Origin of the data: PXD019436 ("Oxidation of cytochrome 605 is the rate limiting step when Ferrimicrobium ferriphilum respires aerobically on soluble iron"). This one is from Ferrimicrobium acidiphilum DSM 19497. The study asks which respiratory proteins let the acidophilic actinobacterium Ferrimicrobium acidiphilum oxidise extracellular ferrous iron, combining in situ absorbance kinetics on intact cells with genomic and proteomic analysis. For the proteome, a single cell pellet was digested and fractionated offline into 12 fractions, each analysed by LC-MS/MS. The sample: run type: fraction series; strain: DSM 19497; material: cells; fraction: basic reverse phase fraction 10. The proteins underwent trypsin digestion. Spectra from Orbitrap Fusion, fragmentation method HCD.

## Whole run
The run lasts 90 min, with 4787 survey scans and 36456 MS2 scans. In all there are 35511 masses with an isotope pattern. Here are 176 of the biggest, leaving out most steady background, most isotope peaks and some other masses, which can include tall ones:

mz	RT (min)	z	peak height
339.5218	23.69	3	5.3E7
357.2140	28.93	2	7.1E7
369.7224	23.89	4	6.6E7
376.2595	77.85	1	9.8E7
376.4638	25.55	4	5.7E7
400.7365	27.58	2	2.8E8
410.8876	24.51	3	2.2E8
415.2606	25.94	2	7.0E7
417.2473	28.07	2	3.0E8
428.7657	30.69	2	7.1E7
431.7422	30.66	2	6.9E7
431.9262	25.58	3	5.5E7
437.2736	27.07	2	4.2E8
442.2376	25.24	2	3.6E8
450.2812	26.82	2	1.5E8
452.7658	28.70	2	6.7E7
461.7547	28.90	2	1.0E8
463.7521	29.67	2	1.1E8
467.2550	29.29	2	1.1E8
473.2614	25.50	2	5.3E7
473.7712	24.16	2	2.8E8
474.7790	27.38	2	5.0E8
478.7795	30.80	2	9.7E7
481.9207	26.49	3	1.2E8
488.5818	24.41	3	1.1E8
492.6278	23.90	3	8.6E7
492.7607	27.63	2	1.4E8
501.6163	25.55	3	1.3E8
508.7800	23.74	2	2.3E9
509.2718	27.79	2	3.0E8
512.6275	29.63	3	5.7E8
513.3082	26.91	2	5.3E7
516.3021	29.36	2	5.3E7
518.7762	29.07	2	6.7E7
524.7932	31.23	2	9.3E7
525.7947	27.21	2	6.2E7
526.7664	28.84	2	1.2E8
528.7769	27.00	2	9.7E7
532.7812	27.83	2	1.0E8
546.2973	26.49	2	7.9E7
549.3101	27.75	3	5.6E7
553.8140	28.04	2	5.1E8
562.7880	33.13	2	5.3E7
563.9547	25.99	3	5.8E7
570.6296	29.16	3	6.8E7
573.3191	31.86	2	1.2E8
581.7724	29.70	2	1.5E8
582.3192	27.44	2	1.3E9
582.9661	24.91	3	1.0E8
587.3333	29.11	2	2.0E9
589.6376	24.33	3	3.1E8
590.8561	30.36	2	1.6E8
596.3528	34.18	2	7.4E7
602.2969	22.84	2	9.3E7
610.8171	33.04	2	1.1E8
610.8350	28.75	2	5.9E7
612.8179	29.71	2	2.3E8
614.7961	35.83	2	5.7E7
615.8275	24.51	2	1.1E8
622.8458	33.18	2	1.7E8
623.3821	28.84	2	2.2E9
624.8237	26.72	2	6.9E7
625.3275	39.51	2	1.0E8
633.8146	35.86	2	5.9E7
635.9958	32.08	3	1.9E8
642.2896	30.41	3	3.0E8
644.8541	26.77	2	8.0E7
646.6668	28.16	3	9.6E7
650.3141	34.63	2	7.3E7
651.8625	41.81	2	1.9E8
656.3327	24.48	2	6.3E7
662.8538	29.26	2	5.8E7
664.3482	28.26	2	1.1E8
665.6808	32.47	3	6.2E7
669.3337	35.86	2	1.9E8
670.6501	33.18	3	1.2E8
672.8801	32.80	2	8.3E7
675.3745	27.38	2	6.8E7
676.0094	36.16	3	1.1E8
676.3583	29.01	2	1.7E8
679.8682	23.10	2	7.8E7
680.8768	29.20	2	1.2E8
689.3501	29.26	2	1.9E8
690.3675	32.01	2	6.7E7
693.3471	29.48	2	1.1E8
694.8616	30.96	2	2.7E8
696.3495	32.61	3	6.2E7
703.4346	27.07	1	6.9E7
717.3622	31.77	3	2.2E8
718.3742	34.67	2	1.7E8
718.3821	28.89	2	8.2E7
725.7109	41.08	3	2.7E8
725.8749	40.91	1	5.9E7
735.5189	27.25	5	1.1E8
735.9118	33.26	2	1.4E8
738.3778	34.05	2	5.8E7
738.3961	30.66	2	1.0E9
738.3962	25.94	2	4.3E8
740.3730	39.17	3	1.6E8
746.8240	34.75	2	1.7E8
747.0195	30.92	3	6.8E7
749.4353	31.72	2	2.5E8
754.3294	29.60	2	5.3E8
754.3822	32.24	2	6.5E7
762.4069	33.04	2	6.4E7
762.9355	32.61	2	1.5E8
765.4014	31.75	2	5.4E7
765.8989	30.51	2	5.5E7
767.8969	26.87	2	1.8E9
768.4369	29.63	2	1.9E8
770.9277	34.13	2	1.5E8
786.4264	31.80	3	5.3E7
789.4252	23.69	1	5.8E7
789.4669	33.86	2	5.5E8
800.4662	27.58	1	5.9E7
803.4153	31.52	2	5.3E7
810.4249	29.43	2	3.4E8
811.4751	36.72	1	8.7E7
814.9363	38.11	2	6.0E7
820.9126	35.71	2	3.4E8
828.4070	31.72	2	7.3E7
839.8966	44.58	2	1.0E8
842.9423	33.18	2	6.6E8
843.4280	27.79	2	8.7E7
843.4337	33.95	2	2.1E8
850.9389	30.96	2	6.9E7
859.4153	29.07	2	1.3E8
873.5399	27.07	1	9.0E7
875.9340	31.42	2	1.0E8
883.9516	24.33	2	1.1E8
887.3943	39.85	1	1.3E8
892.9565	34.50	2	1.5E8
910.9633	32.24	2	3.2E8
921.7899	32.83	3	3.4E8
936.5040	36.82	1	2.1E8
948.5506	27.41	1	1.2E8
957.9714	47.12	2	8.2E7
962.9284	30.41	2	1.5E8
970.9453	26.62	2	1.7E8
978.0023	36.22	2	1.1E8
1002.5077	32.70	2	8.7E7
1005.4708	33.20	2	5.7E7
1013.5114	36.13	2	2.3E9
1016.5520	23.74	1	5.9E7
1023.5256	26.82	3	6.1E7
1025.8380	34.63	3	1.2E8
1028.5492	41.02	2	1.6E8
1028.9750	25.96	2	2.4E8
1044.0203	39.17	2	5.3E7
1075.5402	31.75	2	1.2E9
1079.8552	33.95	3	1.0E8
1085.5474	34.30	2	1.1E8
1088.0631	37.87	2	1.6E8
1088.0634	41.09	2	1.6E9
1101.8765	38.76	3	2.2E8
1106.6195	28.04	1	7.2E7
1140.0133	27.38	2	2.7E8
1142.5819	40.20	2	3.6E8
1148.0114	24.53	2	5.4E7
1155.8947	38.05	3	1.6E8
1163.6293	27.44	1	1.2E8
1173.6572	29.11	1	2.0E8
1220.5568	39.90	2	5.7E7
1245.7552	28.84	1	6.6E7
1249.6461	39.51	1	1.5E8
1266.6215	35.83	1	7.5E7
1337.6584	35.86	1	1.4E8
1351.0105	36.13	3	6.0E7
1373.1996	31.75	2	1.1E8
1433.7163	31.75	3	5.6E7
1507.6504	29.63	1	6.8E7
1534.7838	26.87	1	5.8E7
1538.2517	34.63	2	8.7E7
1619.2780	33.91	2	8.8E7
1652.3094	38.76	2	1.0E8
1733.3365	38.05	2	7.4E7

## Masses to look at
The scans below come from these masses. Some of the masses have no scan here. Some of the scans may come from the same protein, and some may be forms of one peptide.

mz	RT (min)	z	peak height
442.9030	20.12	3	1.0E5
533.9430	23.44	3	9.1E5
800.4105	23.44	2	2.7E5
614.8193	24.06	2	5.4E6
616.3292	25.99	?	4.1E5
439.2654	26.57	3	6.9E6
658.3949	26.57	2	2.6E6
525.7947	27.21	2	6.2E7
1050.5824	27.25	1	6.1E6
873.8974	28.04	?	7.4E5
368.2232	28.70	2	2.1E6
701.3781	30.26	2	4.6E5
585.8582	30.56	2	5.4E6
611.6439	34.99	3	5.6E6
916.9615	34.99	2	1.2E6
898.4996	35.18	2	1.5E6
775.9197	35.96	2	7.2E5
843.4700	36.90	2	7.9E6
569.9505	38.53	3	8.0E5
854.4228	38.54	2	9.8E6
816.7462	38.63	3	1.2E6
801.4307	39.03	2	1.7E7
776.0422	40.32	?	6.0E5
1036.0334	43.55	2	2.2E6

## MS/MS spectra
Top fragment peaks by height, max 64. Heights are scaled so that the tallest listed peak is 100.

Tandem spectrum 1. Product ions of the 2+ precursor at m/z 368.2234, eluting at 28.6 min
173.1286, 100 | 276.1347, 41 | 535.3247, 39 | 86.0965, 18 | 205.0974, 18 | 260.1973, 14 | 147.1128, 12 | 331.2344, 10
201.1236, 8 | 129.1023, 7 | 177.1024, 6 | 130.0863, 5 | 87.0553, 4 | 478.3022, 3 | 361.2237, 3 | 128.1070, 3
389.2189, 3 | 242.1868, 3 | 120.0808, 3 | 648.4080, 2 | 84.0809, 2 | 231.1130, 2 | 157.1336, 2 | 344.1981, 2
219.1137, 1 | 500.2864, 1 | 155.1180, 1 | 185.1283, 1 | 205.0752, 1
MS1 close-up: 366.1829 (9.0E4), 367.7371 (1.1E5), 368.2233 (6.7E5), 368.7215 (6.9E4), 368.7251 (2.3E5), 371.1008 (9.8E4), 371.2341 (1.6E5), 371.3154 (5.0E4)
Marked peaks:
84.08	Imm-K-17
86.10	Imm-L/I
120.08	Imm-F
129.10	y1-18
130.09	y1-17
147.11	y1
157.13	int(AL-28)
173.13	a2
177.10	int(GF-28)
185.13	int(AL)
201.12	b2
205.10	int(GF)
219.11	int(FA)
242.19	y2-18
260.20	y2
276.13	int(GFA)
331.23	y3
389.22	int(LGFA)
478.30	y4
535.32	y5
648.41	y6
ID: SLGFALK - 0.99
Source protein: Lipoprotein (FEAC_28390, A0A0D8FR37)

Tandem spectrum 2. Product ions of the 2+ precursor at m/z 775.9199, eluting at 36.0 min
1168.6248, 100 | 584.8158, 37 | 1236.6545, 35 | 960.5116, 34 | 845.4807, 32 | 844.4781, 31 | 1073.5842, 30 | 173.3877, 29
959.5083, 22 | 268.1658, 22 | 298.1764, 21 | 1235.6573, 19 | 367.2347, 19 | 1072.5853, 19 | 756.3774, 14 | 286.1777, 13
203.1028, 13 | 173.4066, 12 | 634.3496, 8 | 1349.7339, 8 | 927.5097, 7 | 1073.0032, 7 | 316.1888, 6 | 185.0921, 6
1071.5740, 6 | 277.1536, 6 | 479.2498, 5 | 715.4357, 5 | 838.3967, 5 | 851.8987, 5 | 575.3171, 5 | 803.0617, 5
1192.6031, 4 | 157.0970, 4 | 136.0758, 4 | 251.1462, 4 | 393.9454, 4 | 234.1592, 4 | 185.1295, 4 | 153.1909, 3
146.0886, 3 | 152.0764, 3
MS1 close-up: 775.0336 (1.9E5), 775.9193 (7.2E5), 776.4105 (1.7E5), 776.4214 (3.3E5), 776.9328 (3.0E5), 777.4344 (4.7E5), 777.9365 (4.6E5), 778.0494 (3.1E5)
Marked peaks:
136.08	Imm-Y
185.09	b2-18
203.10	b2
268.17	int(LTA-18)
286.18	int(LTA)
298.18	b3-18
316.19	b3
479.25	b4
844.48	y8
845.48	y8 isotope
959.51	y9
1072.59	y10
1235.66	y11
ID: TTIYLDPDVLTATK - 0.90
Source protein: Ribbon-helix-helix protein CopG domain-containing protein (FEAC_25430, A0A0D8FRE8)

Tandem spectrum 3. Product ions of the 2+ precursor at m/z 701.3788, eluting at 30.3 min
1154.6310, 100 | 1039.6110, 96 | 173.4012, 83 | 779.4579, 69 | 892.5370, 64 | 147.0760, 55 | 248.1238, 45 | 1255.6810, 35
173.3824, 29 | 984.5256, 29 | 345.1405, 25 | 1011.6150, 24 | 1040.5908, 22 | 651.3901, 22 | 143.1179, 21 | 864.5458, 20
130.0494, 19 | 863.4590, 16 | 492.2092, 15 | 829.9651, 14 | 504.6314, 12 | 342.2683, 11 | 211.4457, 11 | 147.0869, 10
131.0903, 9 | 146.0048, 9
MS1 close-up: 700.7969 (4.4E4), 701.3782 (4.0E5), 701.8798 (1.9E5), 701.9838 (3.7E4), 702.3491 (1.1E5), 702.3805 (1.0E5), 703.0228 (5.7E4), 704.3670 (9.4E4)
Marked peaks:
130.05	y1-17
143.12	a2
147.08	y1
248.12	y2
345.14	y3-18
492.21	y4-18
651.39	b7
779.46	b8
864.55	a9
892.54	b9
1011.62	a10
1039.61	b10
1154.63	b11
1255.68	b12
ID: AVGARPVQLFDTQ - 0.99
Source protein: Ribonuclease D (rnd, A0A0D8FRB8)

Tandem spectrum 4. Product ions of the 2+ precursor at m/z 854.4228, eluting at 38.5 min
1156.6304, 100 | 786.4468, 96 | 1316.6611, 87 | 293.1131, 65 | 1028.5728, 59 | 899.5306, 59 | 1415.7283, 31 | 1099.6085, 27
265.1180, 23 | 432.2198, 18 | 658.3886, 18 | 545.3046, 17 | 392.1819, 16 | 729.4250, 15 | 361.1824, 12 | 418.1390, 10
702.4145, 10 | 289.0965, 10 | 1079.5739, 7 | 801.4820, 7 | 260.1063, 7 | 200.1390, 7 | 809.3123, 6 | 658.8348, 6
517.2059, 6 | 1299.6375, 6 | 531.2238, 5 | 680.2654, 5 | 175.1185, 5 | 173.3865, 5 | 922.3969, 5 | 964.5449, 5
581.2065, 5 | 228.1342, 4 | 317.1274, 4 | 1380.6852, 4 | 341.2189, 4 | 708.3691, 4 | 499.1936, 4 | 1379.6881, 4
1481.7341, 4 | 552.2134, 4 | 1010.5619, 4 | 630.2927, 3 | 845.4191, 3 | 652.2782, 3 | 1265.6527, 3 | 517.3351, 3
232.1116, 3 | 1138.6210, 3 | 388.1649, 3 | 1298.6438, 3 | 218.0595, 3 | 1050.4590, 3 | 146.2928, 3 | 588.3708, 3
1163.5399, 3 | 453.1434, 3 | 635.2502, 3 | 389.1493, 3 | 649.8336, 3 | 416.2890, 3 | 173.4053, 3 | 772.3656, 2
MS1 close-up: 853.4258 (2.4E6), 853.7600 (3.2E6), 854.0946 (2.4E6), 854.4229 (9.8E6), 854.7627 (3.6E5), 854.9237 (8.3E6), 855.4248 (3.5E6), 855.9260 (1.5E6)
Marked peaks:
175.12	y1
218.06	int(C(+57.02)G)
232.11	int(VC(+57.02)-28)
260.11	int(VC(+57.02))
265.12	a2
289.10	int(C(+57.02)GA)
293.11	b2
317.13	int(VC(+57.02)G)
361.18	y3
388.16	int(VC(+57.02)GA)
389.15	int(Q(+0.98)VC(+57.02))
392.18	b3
418.14	int(C(+57.02)GAE)
432.22	y4
545.30	y5
552.21	b4
649.83	y13-18^2+
652.28	a6
658.39	y6
658.83	y13^2+
680.27	b6
708.37	y14^2+
729.43	y7
786.45	y8
809.31	b7
845.42	p-18^2+
899.53	y9
922.40	b8
1010.56	y10-18
1028.57	y10
1050.46	b10
1099.61	y11
1138.62	y12-18
1156.63	y12
1163.54	b11
1298.64	y13-18
1299.64	y13-17
1316.66	y13
1415.73	y14
ID: YQ(+0.98)VC(+57.02)GAELGALLAGER - 0.98
Source protein: Ribonuclease D (rnd, A0A0D8FRB8)

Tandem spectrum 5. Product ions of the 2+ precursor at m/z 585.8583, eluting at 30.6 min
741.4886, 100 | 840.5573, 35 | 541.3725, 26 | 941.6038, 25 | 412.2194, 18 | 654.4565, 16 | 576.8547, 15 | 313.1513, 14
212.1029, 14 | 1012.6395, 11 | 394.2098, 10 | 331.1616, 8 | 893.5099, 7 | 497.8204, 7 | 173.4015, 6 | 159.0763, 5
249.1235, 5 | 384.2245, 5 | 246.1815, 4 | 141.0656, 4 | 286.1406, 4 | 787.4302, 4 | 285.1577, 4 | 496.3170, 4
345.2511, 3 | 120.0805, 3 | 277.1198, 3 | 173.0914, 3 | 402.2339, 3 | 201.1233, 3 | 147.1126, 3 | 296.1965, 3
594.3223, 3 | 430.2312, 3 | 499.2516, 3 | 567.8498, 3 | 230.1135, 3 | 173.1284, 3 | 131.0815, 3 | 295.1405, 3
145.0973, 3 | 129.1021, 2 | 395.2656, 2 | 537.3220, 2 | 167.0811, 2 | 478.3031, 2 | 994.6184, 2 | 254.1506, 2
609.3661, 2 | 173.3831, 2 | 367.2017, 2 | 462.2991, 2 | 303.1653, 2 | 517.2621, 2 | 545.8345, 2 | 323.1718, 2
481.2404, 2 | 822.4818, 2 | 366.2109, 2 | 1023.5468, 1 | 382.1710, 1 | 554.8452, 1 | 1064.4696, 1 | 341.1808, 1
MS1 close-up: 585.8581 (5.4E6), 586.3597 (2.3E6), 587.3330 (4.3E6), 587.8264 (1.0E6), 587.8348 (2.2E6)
Marked peaks:
129.10	y1-18
131.08	a2
141.07	b2-18
145.10	int(TA-28)
147.11	y1
159.08	b2
173.09	int(TA)
173.13	int(TV-28)
201.12	int(TV)
212.10	b3-18
230.11	b3
246.18	y2
296.20	int(PVV)
303.17	a4
313.15	b4-18
331.16	b4
345.25	y3
395.27	int(PVVV)
402.23	a5
412.22	b5-18
430.23	b5
462.30	y9-18^2+
497.82	y10-18^2+
499.25	b6-18
517.26	b6
541.37	y5
576.85	p-18^2+
654.46	y6
741.49	y7
840.56	y8
941.60	y9
1012.64	y10
ID: GTATVSLPVVVK - 0.99
Source protein: Uncharacterized protein (FEAC_18150, A0A0D8FT46)

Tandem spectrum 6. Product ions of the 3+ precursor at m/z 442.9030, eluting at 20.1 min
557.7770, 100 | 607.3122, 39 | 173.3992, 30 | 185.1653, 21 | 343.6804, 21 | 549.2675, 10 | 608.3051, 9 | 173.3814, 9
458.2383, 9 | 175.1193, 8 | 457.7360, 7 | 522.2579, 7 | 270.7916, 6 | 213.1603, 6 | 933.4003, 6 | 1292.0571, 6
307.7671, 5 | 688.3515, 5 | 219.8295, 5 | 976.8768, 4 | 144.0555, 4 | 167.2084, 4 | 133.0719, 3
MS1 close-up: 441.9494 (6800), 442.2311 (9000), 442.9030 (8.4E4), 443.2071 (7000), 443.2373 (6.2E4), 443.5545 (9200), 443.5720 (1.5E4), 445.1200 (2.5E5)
Marked peaks:
175.12	y1
185.17	a2
213.16	b2
343.68	y5^2+
457.74	y7^2+
522.26	y8^2+
549.27	y9-17^2+
557.78	y9^2+
607.31	y10^2+
ID: IVAELDSMHRR - 0.99
Source protein: Ribonuclease D (rnd, A0A0D8FRB8)

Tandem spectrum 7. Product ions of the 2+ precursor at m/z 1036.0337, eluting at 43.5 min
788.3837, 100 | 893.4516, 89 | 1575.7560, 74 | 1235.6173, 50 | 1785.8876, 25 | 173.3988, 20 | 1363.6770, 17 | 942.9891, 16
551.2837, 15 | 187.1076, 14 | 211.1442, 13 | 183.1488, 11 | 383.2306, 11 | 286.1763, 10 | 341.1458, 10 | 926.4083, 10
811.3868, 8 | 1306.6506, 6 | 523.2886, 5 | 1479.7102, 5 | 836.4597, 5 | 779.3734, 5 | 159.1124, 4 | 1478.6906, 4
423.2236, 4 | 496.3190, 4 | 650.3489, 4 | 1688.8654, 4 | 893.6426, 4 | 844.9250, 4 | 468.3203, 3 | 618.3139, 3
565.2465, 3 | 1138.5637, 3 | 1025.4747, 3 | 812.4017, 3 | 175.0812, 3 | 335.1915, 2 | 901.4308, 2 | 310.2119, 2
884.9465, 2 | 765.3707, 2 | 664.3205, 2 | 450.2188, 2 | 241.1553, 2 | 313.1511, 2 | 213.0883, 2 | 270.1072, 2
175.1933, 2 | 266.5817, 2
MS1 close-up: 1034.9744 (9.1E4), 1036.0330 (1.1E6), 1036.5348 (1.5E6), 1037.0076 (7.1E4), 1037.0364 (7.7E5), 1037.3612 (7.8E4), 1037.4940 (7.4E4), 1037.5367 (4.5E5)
Marked peaks:
159.11	a2
183.15	int(PL-28)
187.11	b2
211.14	int(PL)
213.09	int(PN(+0.98))
270.11	int(PN(+0.98)G)
286.18	b3
310.21	int(VPL)
335.19	y3
341.15	int(PN(+0.98)GA)
383.23	b4
423.22	int(PLPN(+0.98))
450.22	y4
468.32	a5
496.32	b5
551.28	int(PLPN(+0.98)GA)
565.25	y5
618.31	y11^2+
664.32	y6
779.37	y15-18^2+
788.38	y15^2+
811.39	y7
836.46	b9
844.93	y16^2+
884.95	y17-17^2+
893.45	y17^2+
926.41	y8
942.99	y18^2+
1025.47	y9
1138.56	y10
1235.62	y11
1306.65	y12
1363.68	y13
1478.69	y14
1575.76	y15
1688.87	y16
1785.89	y17
ID: SVVPLPN(+0.98)GAPLVDFVDDSTK - 0.99
Source protein: Lipoprotein (FEAC_28390, A0A0D8FR37)

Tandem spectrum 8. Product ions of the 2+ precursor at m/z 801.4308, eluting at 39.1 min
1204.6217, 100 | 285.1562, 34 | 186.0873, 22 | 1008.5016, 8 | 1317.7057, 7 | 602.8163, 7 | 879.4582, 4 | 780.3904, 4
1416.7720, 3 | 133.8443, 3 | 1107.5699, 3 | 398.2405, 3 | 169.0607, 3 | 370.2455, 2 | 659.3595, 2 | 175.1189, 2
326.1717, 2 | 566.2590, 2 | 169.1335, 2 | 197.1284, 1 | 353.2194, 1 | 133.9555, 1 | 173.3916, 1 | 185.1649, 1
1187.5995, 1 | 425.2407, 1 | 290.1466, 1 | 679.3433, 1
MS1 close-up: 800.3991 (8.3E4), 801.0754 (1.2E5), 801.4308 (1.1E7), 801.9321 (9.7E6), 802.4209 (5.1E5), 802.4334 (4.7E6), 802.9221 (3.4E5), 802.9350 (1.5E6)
Marked peaks:
169.06	b2-17
169.13	int(PV-28)
175.12	y1
186.09	b2
197.13	int(PV)
285.16	b3
290.15	y2
326.17	int(PVE)
370.25	a4
398.24	b4
425.24	int(PVEV)
566.26	y4
602.82	y10^2+
659.36	y11^2+
679.34	y5
780.39	y6
879.46	y7
1008.50	y8
1107.57	y9
1187.60	y10-17
1204.62	y10
1317.71	y11
1416.77	y12
ID: GQVIPVEVTIFEDR - 0.99
Source protein: Large ribosomal subunit protein uL11 (rplK, A0A0D8FX04)

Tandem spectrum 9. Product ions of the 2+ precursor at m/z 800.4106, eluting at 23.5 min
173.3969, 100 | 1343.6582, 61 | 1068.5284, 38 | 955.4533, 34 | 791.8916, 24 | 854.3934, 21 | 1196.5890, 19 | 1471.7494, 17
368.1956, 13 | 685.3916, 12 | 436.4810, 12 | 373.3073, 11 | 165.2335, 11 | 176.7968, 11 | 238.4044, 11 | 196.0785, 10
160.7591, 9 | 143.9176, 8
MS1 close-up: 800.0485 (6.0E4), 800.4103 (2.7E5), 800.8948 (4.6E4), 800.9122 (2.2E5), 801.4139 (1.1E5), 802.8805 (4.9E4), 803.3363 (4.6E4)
Marked peaks:
791.89	p-17^2+
854.39	y8
955.45	y9
1068.53	y10
1196.59	y11
1343.66	y12
ID: KQFQLTYASSPSSR - 0.90
Source protein: Lipoprotein (FEAC_28390, A0A0D8FR37)

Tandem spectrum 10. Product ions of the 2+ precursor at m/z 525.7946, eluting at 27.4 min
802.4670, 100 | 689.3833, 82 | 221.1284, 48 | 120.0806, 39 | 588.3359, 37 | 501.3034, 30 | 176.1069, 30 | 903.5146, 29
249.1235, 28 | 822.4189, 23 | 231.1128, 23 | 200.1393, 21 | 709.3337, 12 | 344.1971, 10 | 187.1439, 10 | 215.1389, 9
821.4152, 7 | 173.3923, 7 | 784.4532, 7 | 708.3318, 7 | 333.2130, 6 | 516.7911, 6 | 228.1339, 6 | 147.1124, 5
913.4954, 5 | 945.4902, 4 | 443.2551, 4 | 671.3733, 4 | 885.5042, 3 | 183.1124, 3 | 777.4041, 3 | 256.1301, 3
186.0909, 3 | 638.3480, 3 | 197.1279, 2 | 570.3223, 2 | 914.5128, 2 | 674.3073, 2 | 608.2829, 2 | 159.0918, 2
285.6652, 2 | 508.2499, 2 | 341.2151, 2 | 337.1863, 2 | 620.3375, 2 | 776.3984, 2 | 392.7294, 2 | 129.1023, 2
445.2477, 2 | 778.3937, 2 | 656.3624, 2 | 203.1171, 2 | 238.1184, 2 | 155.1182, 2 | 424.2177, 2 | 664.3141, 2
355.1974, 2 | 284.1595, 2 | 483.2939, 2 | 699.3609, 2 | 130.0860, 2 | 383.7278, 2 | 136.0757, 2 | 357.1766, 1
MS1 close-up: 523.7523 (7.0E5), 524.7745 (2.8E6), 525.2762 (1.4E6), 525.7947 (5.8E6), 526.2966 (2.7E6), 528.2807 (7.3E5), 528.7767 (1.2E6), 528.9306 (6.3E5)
Marked peaks:
120.08	Imm-F
129.10	y1-18
130.09	y1-17
147.11	y1
187.14	int(TL-28)
197.13	int(TL-18)
215.14	int(TL)
221.13	a2
231.11	b2-18
238.12	int(SPA-18)
249.12	b2
256.13	int(SPA)
285.67	y6-18^2+
333.21	y3
344.20	b3-18
355.20	int(PASV)
357.18	int(TSPA)
392.73	y8-18^2+
443.26	y9-18^2+
445.25	b4-18
483.29	y5-18
501.30	y5
516.79	p-18^2+
570.32	y6-18
588.34	y6
671.37	y7-18
689.38	y7
784.45	y8-18
802.47	y8
885.50	y9-18
903.51	y9
ID: FTLTSPASVK - 0.99
Source protein: Multiple sugar-binding protein (msmE, A0A0D8FU92)

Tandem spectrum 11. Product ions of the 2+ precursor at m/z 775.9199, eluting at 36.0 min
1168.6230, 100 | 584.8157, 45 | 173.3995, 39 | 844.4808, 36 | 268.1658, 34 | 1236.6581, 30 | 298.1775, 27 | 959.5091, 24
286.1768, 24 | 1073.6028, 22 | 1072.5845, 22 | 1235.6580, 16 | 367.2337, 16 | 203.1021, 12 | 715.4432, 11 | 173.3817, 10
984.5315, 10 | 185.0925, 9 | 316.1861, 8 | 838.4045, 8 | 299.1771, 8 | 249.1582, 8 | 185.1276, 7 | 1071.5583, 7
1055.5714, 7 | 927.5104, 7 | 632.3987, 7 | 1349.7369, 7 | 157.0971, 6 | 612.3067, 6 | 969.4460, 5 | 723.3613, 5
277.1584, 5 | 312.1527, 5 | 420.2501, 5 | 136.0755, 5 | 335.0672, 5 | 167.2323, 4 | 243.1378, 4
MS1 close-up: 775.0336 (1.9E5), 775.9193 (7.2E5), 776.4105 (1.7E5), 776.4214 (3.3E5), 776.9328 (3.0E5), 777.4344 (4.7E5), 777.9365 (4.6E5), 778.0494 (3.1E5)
The same precursor as scan 2 and at about the same time. Shared peaks include that scan's b2, b3, y8, y9, y10 and y11.
Marked peaks:
136.08	Imm-Y
185.09	b2-18
203.10	b2
268.17	int(LTA-18)
286.18	int(LTA)
298.18	b3-18
316.19	b3
420.25	y4
632.40	y6
844.48	y8
959.51	y9
1055.57	y10-17
1072.58	y10
1235.66	y11
ID: TTIYLDPDVLTATK - 0.99
Source protein: Ribbon-helix-helix protein CopG domain-containing protein (FEAC_25430, A0A0D8FRE8)

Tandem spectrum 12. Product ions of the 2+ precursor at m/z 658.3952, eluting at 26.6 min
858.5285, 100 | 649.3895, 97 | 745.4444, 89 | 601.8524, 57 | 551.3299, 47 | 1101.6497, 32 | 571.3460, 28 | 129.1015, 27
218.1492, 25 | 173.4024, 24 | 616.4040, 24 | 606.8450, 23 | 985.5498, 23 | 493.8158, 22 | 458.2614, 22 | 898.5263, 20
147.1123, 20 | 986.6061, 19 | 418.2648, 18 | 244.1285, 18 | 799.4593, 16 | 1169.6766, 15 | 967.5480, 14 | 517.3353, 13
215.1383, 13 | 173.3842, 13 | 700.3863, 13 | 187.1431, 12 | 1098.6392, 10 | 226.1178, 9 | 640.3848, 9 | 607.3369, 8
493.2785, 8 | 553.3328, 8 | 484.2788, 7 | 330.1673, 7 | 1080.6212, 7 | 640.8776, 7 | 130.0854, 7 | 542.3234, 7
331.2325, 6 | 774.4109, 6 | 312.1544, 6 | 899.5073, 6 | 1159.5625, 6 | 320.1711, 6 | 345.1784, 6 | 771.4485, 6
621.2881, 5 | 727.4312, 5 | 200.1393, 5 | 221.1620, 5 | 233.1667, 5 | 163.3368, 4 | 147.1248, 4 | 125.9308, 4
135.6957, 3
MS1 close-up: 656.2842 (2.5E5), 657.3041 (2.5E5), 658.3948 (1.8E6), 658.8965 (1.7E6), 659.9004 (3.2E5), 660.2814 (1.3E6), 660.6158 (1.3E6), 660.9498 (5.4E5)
Marked peaks:
129.10	y1-18
130.09	y1-17
147.11	y1
187.14	a2
200.14	y2-18
215.14	b2
218.15	y2
244.13	int(DK)
312.15	b3-18
330.17	b3
331.23	y3
345.18	int(TDK)
418.26	y4
458.26	b4
484.28	b9-18^2+
493.28	b9^2+
493.82	y9^2+
517.34	y5
542.32	y10-18^2+
551.33	y10^2+
553.33	b5-18
571.35	b5
601.85	y11^2+
616.40	y6
649.39	p-18^2+
700.39	b6
727.43	y7-18
745.44	y7
799.46	b7
858.53	y8
898.53	b8
967.55	b9-18
985.55	b9
1080.62	b10-18
1098.64	b10
1101.65	y10
1169.68	b11
ID: LTDKIEVVSIAK - 0.99
Source protein: Ribose-phosphate pyrophosphokinase (prs, A0A0D8FVT9)

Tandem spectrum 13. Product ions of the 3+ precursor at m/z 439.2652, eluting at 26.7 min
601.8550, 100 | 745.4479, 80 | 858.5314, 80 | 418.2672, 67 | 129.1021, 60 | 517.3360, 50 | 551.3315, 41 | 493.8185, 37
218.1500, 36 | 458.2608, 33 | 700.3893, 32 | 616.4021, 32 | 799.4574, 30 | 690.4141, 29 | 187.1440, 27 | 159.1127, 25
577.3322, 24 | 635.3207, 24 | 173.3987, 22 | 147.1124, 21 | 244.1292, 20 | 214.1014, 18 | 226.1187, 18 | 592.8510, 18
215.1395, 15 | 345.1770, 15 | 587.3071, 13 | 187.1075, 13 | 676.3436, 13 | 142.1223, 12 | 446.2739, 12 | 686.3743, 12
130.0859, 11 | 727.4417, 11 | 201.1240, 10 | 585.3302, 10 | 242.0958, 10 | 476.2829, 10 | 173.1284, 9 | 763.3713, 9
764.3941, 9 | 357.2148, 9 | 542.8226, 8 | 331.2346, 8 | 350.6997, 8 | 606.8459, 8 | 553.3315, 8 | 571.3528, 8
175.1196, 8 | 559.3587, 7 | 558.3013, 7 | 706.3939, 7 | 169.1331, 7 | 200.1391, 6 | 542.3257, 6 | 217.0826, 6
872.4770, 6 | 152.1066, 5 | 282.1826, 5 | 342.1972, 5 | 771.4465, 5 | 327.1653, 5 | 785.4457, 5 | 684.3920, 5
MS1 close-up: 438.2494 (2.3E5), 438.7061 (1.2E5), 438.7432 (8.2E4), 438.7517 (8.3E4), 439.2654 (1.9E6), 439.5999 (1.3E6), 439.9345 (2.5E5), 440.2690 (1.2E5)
Same neutral mass as scan 12, in a different charge state and at about the same time. Shared peaks include scan 12's y4, y5, y6, y7, y8, y9^2+, y10^2+ and y11^2+.
Marked peaks:
129.10	y1-18
130.09	y1-17
147.11	y1
159.11	int(VS-28)
187.11	int(VS)
187.14	a2
200.14	y2-18
201.12	y2-17
215.14	b2
217.08	int(TD)
218.15	y2
244.13	int(DK)
327.17	int(TDK-18)
331.23	y3
345.18	int(TDK)
350.70	b6^2+
357.21	int(DKI)
418.27	y4
458.26	b4
493.82	y9^2+
517.34	y5
542.33	y10-18^2+
542.82	y10-17^2+
551.33	y10^2+
553.33	b5-18
592.85	y11-18^2+
601.86	y11^2+
616.40	y6
700.39	b6
727.44	y7-18
745.45	y7
799.46	b7
858.53	y8
ID: LTDKIEVVSIAK - 0.99
Source protein: Ribose-phosphate pyrophosphokinase (prs, A0A0D8FVT9)

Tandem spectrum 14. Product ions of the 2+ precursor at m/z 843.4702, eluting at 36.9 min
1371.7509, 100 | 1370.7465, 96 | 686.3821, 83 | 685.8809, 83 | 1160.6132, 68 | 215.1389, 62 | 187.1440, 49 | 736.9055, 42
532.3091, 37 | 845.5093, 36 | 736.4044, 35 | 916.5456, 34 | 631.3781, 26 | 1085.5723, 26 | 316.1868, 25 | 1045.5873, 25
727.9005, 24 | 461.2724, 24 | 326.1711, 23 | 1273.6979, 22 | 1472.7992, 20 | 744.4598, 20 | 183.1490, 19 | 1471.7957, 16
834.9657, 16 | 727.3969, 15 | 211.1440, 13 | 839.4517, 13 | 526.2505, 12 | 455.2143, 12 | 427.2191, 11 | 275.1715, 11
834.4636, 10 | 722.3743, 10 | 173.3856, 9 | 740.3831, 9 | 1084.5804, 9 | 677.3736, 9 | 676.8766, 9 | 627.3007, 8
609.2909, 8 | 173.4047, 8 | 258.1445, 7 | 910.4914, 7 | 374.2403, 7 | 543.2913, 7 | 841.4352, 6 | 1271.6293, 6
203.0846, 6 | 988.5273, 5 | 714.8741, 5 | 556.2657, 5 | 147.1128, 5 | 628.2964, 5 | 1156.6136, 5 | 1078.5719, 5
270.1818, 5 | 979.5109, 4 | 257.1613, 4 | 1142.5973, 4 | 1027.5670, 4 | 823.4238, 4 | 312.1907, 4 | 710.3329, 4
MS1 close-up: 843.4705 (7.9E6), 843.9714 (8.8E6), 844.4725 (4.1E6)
Marked peaks:
147.11	y1
183.15	int(PL-28)
187.14	a2
211.14	int(PL)
215.14	b2
257.16	y2-18
258.14	y2-17
275.17	y2
312.19	int(LTP)
316.19	b3
326.17	int(PLD)
374.24	y3
427.22	int(TPLD)
455.21	int(PLDE)
461.27	y4
526.25	int(PLDEA)
532.31	y5
627.30	int(PLDEAT)
631.38	y6
676.88	y13-18^2+
677.37	y13-17^2+
685.88	y13^2+
686.38	y13^2+ isotope
727.40	y14-18^2+
727.90	y14-18^2+ isotope
736.40	y14^2+
736.91	y14^2+ isotope
744.46	y7
823.42	b8-18
834.46	p-18^2+
834.97	p-18^2+ isotope
841.44	b8
845.51	y8
916.55	y9
1045.59	y10
1142.60	y11-18
1160.61	y11
1273.70	y12
1370.75	y13
1371.75	y13 isotope
1471.80	y14
1472.80	y14 isotope
ID: TLTPLDEATLVASVQK - 0.99
Source protein: Pyruvate dehydrogenase E1 component subunit beta (pdhB, A0A0D8FUC0)

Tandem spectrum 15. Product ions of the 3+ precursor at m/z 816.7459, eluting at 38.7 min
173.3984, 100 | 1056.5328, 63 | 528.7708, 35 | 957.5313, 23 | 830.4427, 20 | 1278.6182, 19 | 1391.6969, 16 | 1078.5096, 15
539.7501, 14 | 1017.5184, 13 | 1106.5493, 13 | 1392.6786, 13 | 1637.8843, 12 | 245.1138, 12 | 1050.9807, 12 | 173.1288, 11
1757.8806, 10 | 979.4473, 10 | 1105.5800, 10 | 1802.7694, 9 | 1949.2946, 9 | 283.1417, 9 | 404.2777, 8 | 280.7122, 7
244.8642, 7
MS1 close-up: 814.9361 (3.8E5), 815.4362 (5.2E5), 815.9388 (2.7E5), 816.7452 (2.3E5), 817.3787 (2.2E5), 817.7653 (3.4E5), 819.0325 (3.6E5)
Marked peaks:
173.13	a2
528.77	y10^2+
830.44	y8
1056.53	y10
1106.55	b10
1278.62	b12
1391.70	b13
ID: SIPLHWDGTVGDLPEGIDGAIER at M+1 - 0.60
Source protein: N-acetyltransferase domain-containing protein (FEAC_27800, A0A0D8FQD7), if the peptide is right

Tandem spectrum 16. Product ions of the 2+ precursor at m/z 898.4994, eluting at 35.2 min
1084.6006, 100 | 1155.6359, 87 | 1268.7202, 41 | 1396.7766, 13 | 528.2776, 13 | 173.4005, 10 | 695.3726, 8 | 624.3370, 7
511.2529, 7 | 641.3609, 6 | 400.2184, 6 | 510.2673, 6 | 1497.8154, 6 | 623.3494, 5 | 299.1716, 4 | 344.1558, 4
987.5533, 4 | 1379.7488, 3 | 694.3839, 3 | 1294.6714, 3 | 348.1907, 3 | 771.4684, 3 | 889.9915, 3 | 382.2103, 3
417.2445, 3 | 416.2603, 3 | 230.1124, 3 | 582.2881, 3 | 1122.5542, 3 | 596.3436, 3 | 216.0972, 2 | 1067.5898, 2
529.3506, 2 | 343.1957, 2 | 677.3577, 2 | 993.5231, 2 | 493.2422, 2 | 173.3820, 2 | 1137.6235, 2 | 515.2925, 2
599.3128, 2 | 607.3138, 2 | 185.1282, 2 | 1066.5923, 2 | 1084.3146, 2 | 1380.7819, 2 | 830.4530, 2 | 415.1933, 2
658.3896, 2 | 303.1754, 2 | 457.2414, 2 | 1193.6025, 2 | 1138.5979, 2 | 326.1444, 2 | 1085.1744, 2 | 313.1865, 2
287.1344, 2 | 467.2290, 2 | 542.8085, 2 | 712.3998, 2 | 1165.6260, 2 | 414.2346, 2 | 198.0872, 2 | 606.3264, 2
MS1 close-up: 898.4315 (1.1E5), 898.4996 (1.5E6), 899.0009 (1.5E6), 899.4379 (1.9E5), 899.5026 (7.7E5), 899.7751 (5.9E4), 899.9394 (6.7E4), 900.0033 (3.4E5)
Marked peaks:
185.13	b2
198.09	int(NT-18)
216.10	int(NT)
230.11	int(TQ)
287.13	int(ANT)
299.17	b3
303.18	y2
313.19	int(QIA)
326.14	int(NTQ-18)
343.20	int(TQI)
344.16	int(NTQ)
382.21	b4-18
400.22	b4
414.23	int(TQIA)
415.19	int(ANTQ)
416.26	y3
457.24	int(NTQI)
510.27	b5-18
511.25	b5-17
528.28	b5
529.35	y4
542.81	y9^2+
623.35	b6-18
624.34	b6-17
641.36	b6
658.39	y5
694.38	b7-18
695.37	b7-17
712.40	b7
771.47	y6
889.99	p-17^2+
987.55	y8
1066.59	y9-18
1067.59	y9-18 isotope
1084.60	y9
1137.62	y10-18
1138.60	b11
1155.64	y10
1268.72	y11
1379.75	y12-17
1396.78	y12
1497.82	y13
ID: LANTQIAPSELELLQR - 0.99
Source protein: Histidine ammonia-lyase (hutH, A0A0D8FXW1)

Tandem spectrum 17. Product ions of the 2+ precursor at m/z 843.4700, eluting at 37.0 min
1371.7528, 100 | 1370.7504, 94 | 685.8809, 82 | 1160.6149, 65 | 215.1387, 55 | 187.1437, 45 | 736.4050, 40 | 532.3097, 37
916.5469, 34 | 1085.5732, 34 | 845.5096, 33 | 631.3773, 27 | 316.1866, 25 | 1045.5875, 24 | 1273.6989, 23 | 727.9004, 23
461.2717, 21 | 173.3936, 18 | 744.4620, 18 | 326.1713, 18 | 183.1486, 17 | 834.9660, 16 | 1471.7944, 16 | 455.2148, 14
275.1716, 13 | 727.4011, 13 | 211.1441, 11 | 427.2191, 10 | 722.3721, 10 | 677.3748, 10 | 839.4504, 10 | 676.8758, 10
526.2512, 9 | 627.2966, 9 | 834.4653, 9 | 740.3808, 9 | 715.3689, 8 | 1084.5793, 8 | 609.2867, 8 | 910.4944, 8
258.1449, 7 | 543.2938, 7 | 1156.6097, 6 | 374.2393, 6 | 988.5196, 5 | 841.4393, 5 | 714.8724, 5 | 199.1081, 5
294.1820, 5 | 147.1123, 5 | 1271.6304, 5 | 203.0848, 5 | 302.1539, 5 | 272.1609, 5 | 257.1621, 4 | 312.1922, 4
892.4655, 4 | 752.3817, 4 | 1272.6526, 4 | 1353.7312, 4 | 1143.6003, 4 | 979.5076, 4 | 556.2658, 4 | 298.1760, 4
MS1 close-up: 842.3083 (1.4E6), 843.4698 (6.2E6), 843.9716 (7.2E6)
The same precursor as scan 14 and at about the same time. Shared peaks include that scan's y9, y10, y11, y12, y13, y13^2+, y14 and y14^2+.
Marked peaks:
147.11	y1
183.15	int(PL-28)
187.14	a2
199.11	int(TP)
211.14	int(PL)
215.14	b2
257.16	y2-18
258.14	y2-17
275.17	y2
294.18	int(LTP-18)
298.18	b3-18
312.19	int(LTP)
316.19	b3
326.17	int(PLD)
374.24	y3
427.22	int(TPLD)
455.21	int(PLDE)
461.27	y4
526.25	int(PLDEA)
532.31	y5
627.30	int(PLDEAT)
631.38	y6
676.88	y13-18^2+
677.37	y13-18^2+ isotope
685.88	y13^2+
727.40	y14-18^2+
736.41	y14^2+
744.46	y7
752.38	b7-18
834.47	p-18^2+
834.97	p-18^2+ isotope
845.51	y8
916.55	y9
1045.59	y10
1160.61	y11
1273.70	y12
1353.73	y13-17
1370.75	y13
1371.75	y13 isotope
1471.79	y14
ID: TLTPLDEATLVASVQK - 0.99
Source protein: Pyruvate dehydrogenase E1 component subunit beta (pdhB, A0A0D8FUC0)

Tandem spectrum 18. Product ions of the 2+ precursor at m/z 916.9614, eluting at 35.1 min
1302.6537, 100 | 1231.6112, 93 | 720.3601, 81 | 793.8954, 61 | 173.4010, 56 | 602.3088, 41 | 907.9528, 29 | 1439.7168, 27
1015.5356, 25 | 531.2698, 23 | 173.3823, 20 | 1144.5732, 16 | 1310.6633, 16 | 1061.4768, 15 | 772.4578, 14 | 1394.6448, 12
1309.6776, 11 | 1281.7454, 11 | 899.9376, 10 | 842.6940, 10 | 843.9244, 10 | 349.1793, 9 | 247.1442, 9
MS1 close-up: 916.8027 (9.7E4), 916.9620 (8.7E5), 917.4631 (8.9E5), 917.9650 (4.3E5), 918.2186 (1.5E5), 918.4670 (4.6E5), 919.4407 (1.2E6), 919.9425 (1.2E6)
Marked peaks:
247.14	b2
531.27	b4
602.31	b5
720.36	y12^2+
772.46	y6
793.90	y13^2+
907.95	p-18^2+
1015.54	y8
1061.48	b9
1144.57	y9
1231.61	y10
1302.65	y11
1439.72	y12
ID: FVFHASEQDLEILER - 0.99
Source protein: Ribonuclease D (rnd, A0A0D8FRB8)

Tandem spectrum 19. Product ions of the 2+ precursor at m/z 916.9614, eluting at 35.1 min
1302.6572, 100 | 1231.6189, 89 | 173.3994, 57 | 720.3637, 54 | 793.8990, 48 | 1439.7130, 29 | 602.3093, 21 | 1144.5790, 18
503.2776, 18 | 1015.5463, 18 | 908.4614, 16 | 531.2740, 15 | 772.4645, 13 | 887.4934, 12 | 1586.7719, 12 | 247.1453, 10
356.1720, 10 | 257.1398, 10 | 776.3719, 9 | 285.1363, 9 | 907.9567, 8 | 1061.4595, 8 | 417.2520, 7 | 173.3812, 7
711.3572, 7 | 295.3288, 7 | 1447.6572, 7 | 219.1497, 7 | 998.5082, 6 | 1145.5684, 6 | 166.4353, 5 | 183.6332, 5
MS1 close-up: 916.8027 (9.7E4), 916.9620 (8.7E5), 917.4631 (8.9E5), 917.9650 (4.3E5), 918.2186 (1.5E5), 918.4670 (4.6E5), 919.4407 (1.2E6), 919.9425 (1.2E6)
The same precursor as scan 18 and at about the same time. The peaks in common include scan 18's y6, y8, y9, y10, y11, y12, y12^2+ and y13^2+.
Marked peaks:
219.15	a2
247.15	b2
257.14	int(FH-28)
285.14	int(FH)
356.17	int(FHA)
417.25	y3
503.28	a4
531.27	b4
602.31	b5
711.36	y12-18^2+
720.36	y12^2+
772.46	y6
793.90	y13^2+
887.49	y7
907.96	p-18^2+
908.46	p-17^2+
998.51	y8-17
1015.55	y8
1061.46	b9
1144.58	y9
1231.62	y10
1302.66	y11
1439.71	y12
1586.77	y13
ID: FVFHASEQDLEILER - 0.99
Source protein: Ribonuclease D (rnd, A0A0D8FRB8)

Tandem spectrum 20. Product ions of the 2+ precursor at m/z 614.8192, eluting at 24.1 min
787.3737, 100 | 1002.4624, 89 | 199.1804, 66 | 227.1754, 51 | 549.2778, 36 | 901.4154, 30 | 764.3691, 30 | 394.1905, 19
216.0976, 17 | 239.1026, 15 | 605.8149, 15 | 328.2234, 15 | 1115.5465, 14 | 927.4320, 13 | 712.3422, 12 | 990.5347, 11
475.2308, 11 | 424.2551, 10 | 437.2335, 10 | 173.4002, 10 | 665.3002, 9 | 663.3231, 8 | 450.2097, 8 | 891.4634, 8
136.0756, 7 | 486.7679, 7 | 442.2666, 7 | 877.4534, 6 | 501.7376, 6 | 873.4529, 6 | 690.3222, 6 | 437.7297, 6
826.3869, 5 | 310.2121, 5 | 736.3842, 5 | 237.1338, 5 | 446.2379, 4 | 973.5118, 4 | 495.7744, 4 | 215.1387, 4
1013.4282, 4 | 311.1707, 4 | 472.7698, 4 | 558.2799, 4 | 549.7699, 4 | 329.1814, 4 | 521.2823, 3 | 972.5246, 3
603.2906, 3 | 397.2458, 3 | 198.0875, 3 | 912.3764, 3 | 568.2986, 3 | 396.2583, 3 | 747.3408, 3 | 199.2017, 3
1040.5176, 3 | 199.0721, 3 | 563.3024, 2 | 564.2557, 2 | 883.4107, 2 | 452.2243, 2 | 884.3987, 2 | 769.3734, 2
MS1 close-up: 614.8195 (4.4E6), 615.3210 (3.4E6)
Marked peaks:
136.08	Imm-Y
198.09	int(TN-18)
199.18	a2
215.14	int(LT)
216.10	int(TN)
227.18	b2
237.13	int(HV)
239.10	y2
310.21	b3-18
311.17	int(LTN-18)
328.22	b3
329.18	int(LTN)
394.19	y7^2+
424.26	b4-18
437.23	b8-18^2+
437.73	b8-17^2+
442.27	b4
446.24	b8^2+
450.21	int(PSQH)
452.22	int(SQHV)
475.23	y4
486.77	b9-18^2+
495.77	b9^2+
501.74	y9^2+
549.28	y10-18^2+
549.77	y10-17^2+
558.28	y10^2+
568.30	b10-18^2+
603.29	y5
605.81	p-18^2+
690.32	y6
712.34	int(PSQHVY)
787.37	y7
873.45	b8-18
883.41	y8-18
884.40	y8-17
891.46	b8
901.42	y8
972.52	b9-18
973.51	b9-17
990.53	b9
1002.46	y9
1115.55	y10
ID: ILTNPSQHVYG - 0.99
Source protein: Multiple sugar-binding protein (msmE, A0A0D8FU92)

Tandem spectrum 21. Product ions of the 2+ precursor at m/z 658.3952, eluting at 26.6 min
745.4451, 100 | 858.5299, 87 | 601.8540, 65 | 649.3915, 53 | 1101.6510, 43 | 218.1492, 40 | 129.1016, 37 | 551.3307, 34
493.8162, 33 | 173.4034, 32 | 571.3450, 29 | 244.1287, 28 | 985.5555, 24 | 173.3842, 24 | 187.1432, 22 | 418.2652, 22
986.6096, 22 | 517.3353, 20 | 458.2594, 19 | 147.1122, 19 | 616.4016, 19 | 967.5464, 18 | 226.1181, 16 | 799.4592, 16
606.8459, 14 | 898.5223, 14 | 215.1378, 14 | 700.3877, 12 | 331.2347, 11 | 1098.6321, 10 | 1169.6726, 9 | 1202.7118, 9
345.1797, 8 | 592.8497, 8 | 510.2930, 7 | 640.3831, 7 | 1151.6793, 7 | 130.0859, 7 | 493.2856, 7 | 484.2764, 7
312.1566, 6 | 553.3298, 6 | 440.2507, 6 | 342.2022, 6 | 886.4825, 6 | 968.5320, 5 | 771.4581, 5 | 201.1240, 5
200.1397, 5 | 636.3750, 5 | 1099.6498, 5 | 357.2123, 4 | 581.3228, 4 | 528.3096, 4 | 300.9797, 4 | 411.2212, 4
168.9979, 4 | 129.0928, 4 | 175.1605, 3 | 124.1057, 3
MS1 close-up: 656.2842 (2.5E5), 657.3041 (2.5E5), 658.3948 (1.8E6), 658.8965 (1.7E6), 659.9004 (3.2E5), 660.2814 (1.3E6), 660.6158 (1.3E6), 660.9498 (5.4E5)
Same precursor as scan 12 and at about the same time. Recurring here: that scan's y5, y6, y7, y8, y9^2+, y10, y10^2+ and y11^2+.
Marked peaks:
129.10	y1-18
130.09	y1-17
147.11	y1
187.14	a2
200.14	y2-18
201.12	y2-17
215.14	b2
218.15	y2
244.13	int(DK)
312.16	b3-18
331.23	y3
342.20	int(IEV)
345.18	int(TDK)
357.21	int(DKI)
418.27	y4
440.25	b4-18
458.26	b4
484.28	b9-18^2+
493.29	b9^2+
493.82	y9^2+
517.34	y5
551.33	y10^2+
553.33	b5-18
571.35	b5
592.85	y11-18^2+
601.85	y11^2+
616.40	y6
649.39	p-18^2+
700.39	b6
745.45	y7
771.46	a7
799.46	b7
858.53	y8
898.52	b8
967.55	b9-18
968.53	b9-17
985.56	b9
986.61	y9
1098.63	b10
1101.65	y10
1151.68	b11-18
1169.67	b11
1202.71	y11
ID: LTDKIEVVSIAK - 0.99
Source protein: Ribose-phosphate pyrophosphokinase (prs, A0A0D8FVT9)

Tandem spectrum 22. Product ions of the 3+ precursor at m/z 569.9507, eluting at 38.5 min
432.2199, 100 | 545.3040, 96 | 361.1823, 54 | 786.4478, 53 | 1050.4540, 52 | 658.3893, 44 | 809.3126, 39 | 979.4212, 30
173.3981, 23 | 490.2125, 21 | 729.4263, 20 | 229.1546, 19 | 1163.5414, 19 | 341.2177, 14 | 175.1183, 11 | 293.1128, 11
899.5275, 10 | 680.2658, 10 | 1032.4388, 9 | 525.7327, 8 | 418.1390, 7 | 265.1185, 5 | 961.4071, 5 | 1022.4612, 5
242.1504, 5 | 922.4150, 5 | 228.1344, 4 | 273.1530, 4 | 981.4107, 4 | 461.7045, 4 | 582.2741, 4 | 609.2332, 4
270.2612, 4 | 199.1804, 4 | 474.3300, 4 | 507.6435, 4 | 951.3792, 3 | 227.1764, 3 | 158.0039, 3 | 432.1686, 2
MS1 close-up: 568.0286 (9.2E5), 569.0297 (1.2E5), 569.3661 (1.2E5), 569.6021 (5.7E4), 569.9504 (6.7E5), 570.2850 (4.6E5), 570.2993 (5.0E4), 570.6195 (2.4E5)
Same neutral mass as scan 4, at another charge and at about the same time. Shared peaks include that scan's y1, y3, y4, y5, y6, y7, y8 and y9.
Marked peaks:
175.12	y1
199.18	int(LL-28)
227.18	int(LL)
242.15	int(LGA)
265.12	a2
273.15	y5^2+
293.11	b2
361.18	y3
418.14	int(C(+57.02)GAE)
432.22	y4
545.30	y5
609.23	b5
658.39	y6
680.27	b6
729.43	y7
786.45	y8
809.31	b7
899.53	y9
961.41	b9-18
979.42	b9
1022.46	a10
1032.44	b10-18
1050.45	b10
1163.54	b11
ID: YQ(+0.98)VC(+57.02)GAELGALLAGER - 0.98
Source protein: Ribonuclease D (rnd, A0A0D8FRB8)

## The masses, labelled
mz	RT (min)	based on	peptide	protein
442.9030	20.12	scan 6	IVAELDSMHRR	rnd
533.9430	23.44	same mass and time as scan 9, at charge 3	KQFQLTYASSPSSR	Lipoprotein (A0A0D8FR37)
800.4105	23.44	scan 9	KQFQLTYASSPSSR	Lipoprotein (A0A0D8FR37)
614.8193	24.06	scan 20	ILTNPSQHVYG	msmE
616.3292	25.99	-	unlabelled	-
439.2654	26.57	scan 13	LTDKIEVVSIAK	prs
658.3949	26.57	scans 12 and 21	LTDKIEVVSIAK	prs
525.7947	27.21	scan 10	FTLTSPASVK	msmE
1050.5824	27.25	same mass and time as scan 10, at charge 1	FTLTSPASVK	msmE
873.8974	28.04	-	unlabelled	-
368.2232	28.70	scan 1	SLGFALK	Lipoprotein (A0A0D8FR37)
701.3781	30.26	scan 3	AVGARPVQLFDTQ	rnd
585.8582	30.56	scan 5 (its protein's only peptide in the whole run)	GTATVSLPVVVK	Uncharacterized protein (A0A0D8FT46) (rests on one peptide)
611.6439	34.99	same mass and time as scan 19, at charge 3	FVFHASEQDLEILER	rnd
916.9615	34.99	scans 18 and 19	FVFHASEQDLEILER	rnd
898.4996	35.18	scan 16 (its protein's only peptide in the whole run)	LANTQIAPSELELLQR	hutH (rests on one peptide)
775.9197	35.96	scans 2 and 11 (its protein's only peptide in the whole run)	TTIYLDPDVLTATK	Ribbon-helix-helix protein CopG domain-containing protein (A0A0D8FRE8) (rests on one peptide)
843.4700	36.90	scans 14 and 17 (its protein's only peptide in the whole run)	TLTPLDEATLVASVQK	pdhB (rests on one peptide)
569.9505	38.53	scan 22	YQ(+0.98)VC(+57.02)GAELGALLAGER	rnd
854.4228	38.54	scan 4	YQ(+0.98)VC(+57.02)GAELGALLAGER	rnd
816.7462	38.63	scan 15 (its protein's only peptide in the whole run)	SIPLHWDGTVGDLPEGIDGAIER at M+1 (uncertain)	N-acetyltransferase domain-containing protein (A0A0D8FQD7), if the peptide is right (rests on one peptide)
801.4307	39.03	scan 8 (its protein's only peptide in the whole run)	GQVIPVEVTIFEDR	rplK (rests on one peptide)
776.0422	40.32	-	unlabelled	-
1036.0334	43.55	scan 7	SVVPLPN(+0.98)GAPLVDFVDDSTK	Lipoprotein (A0A0D8FR37)

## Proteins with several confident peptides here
- Scans 1, 7 and 9: 3 peptides of Lipoprotein (FEAC_28390, A0A0D8FR37). These scans cover residues 55-74, 77-90 and 103-109 of its 147 residues.
- Scans 3, 4, 6, 18, 19 and 22: 4 peptides of Ribonuclease D (rnd, A0A0D8FRB8). These scans cover residues 116-143, 204-214 and 391-406 of its 426 residues.
- Scans 10 and 20: 2 peptides of Multiple sugar-binding protein (msmE, A0A0D8FU92). These scans cover residues 151-161 and 190-199 of its 389 residues.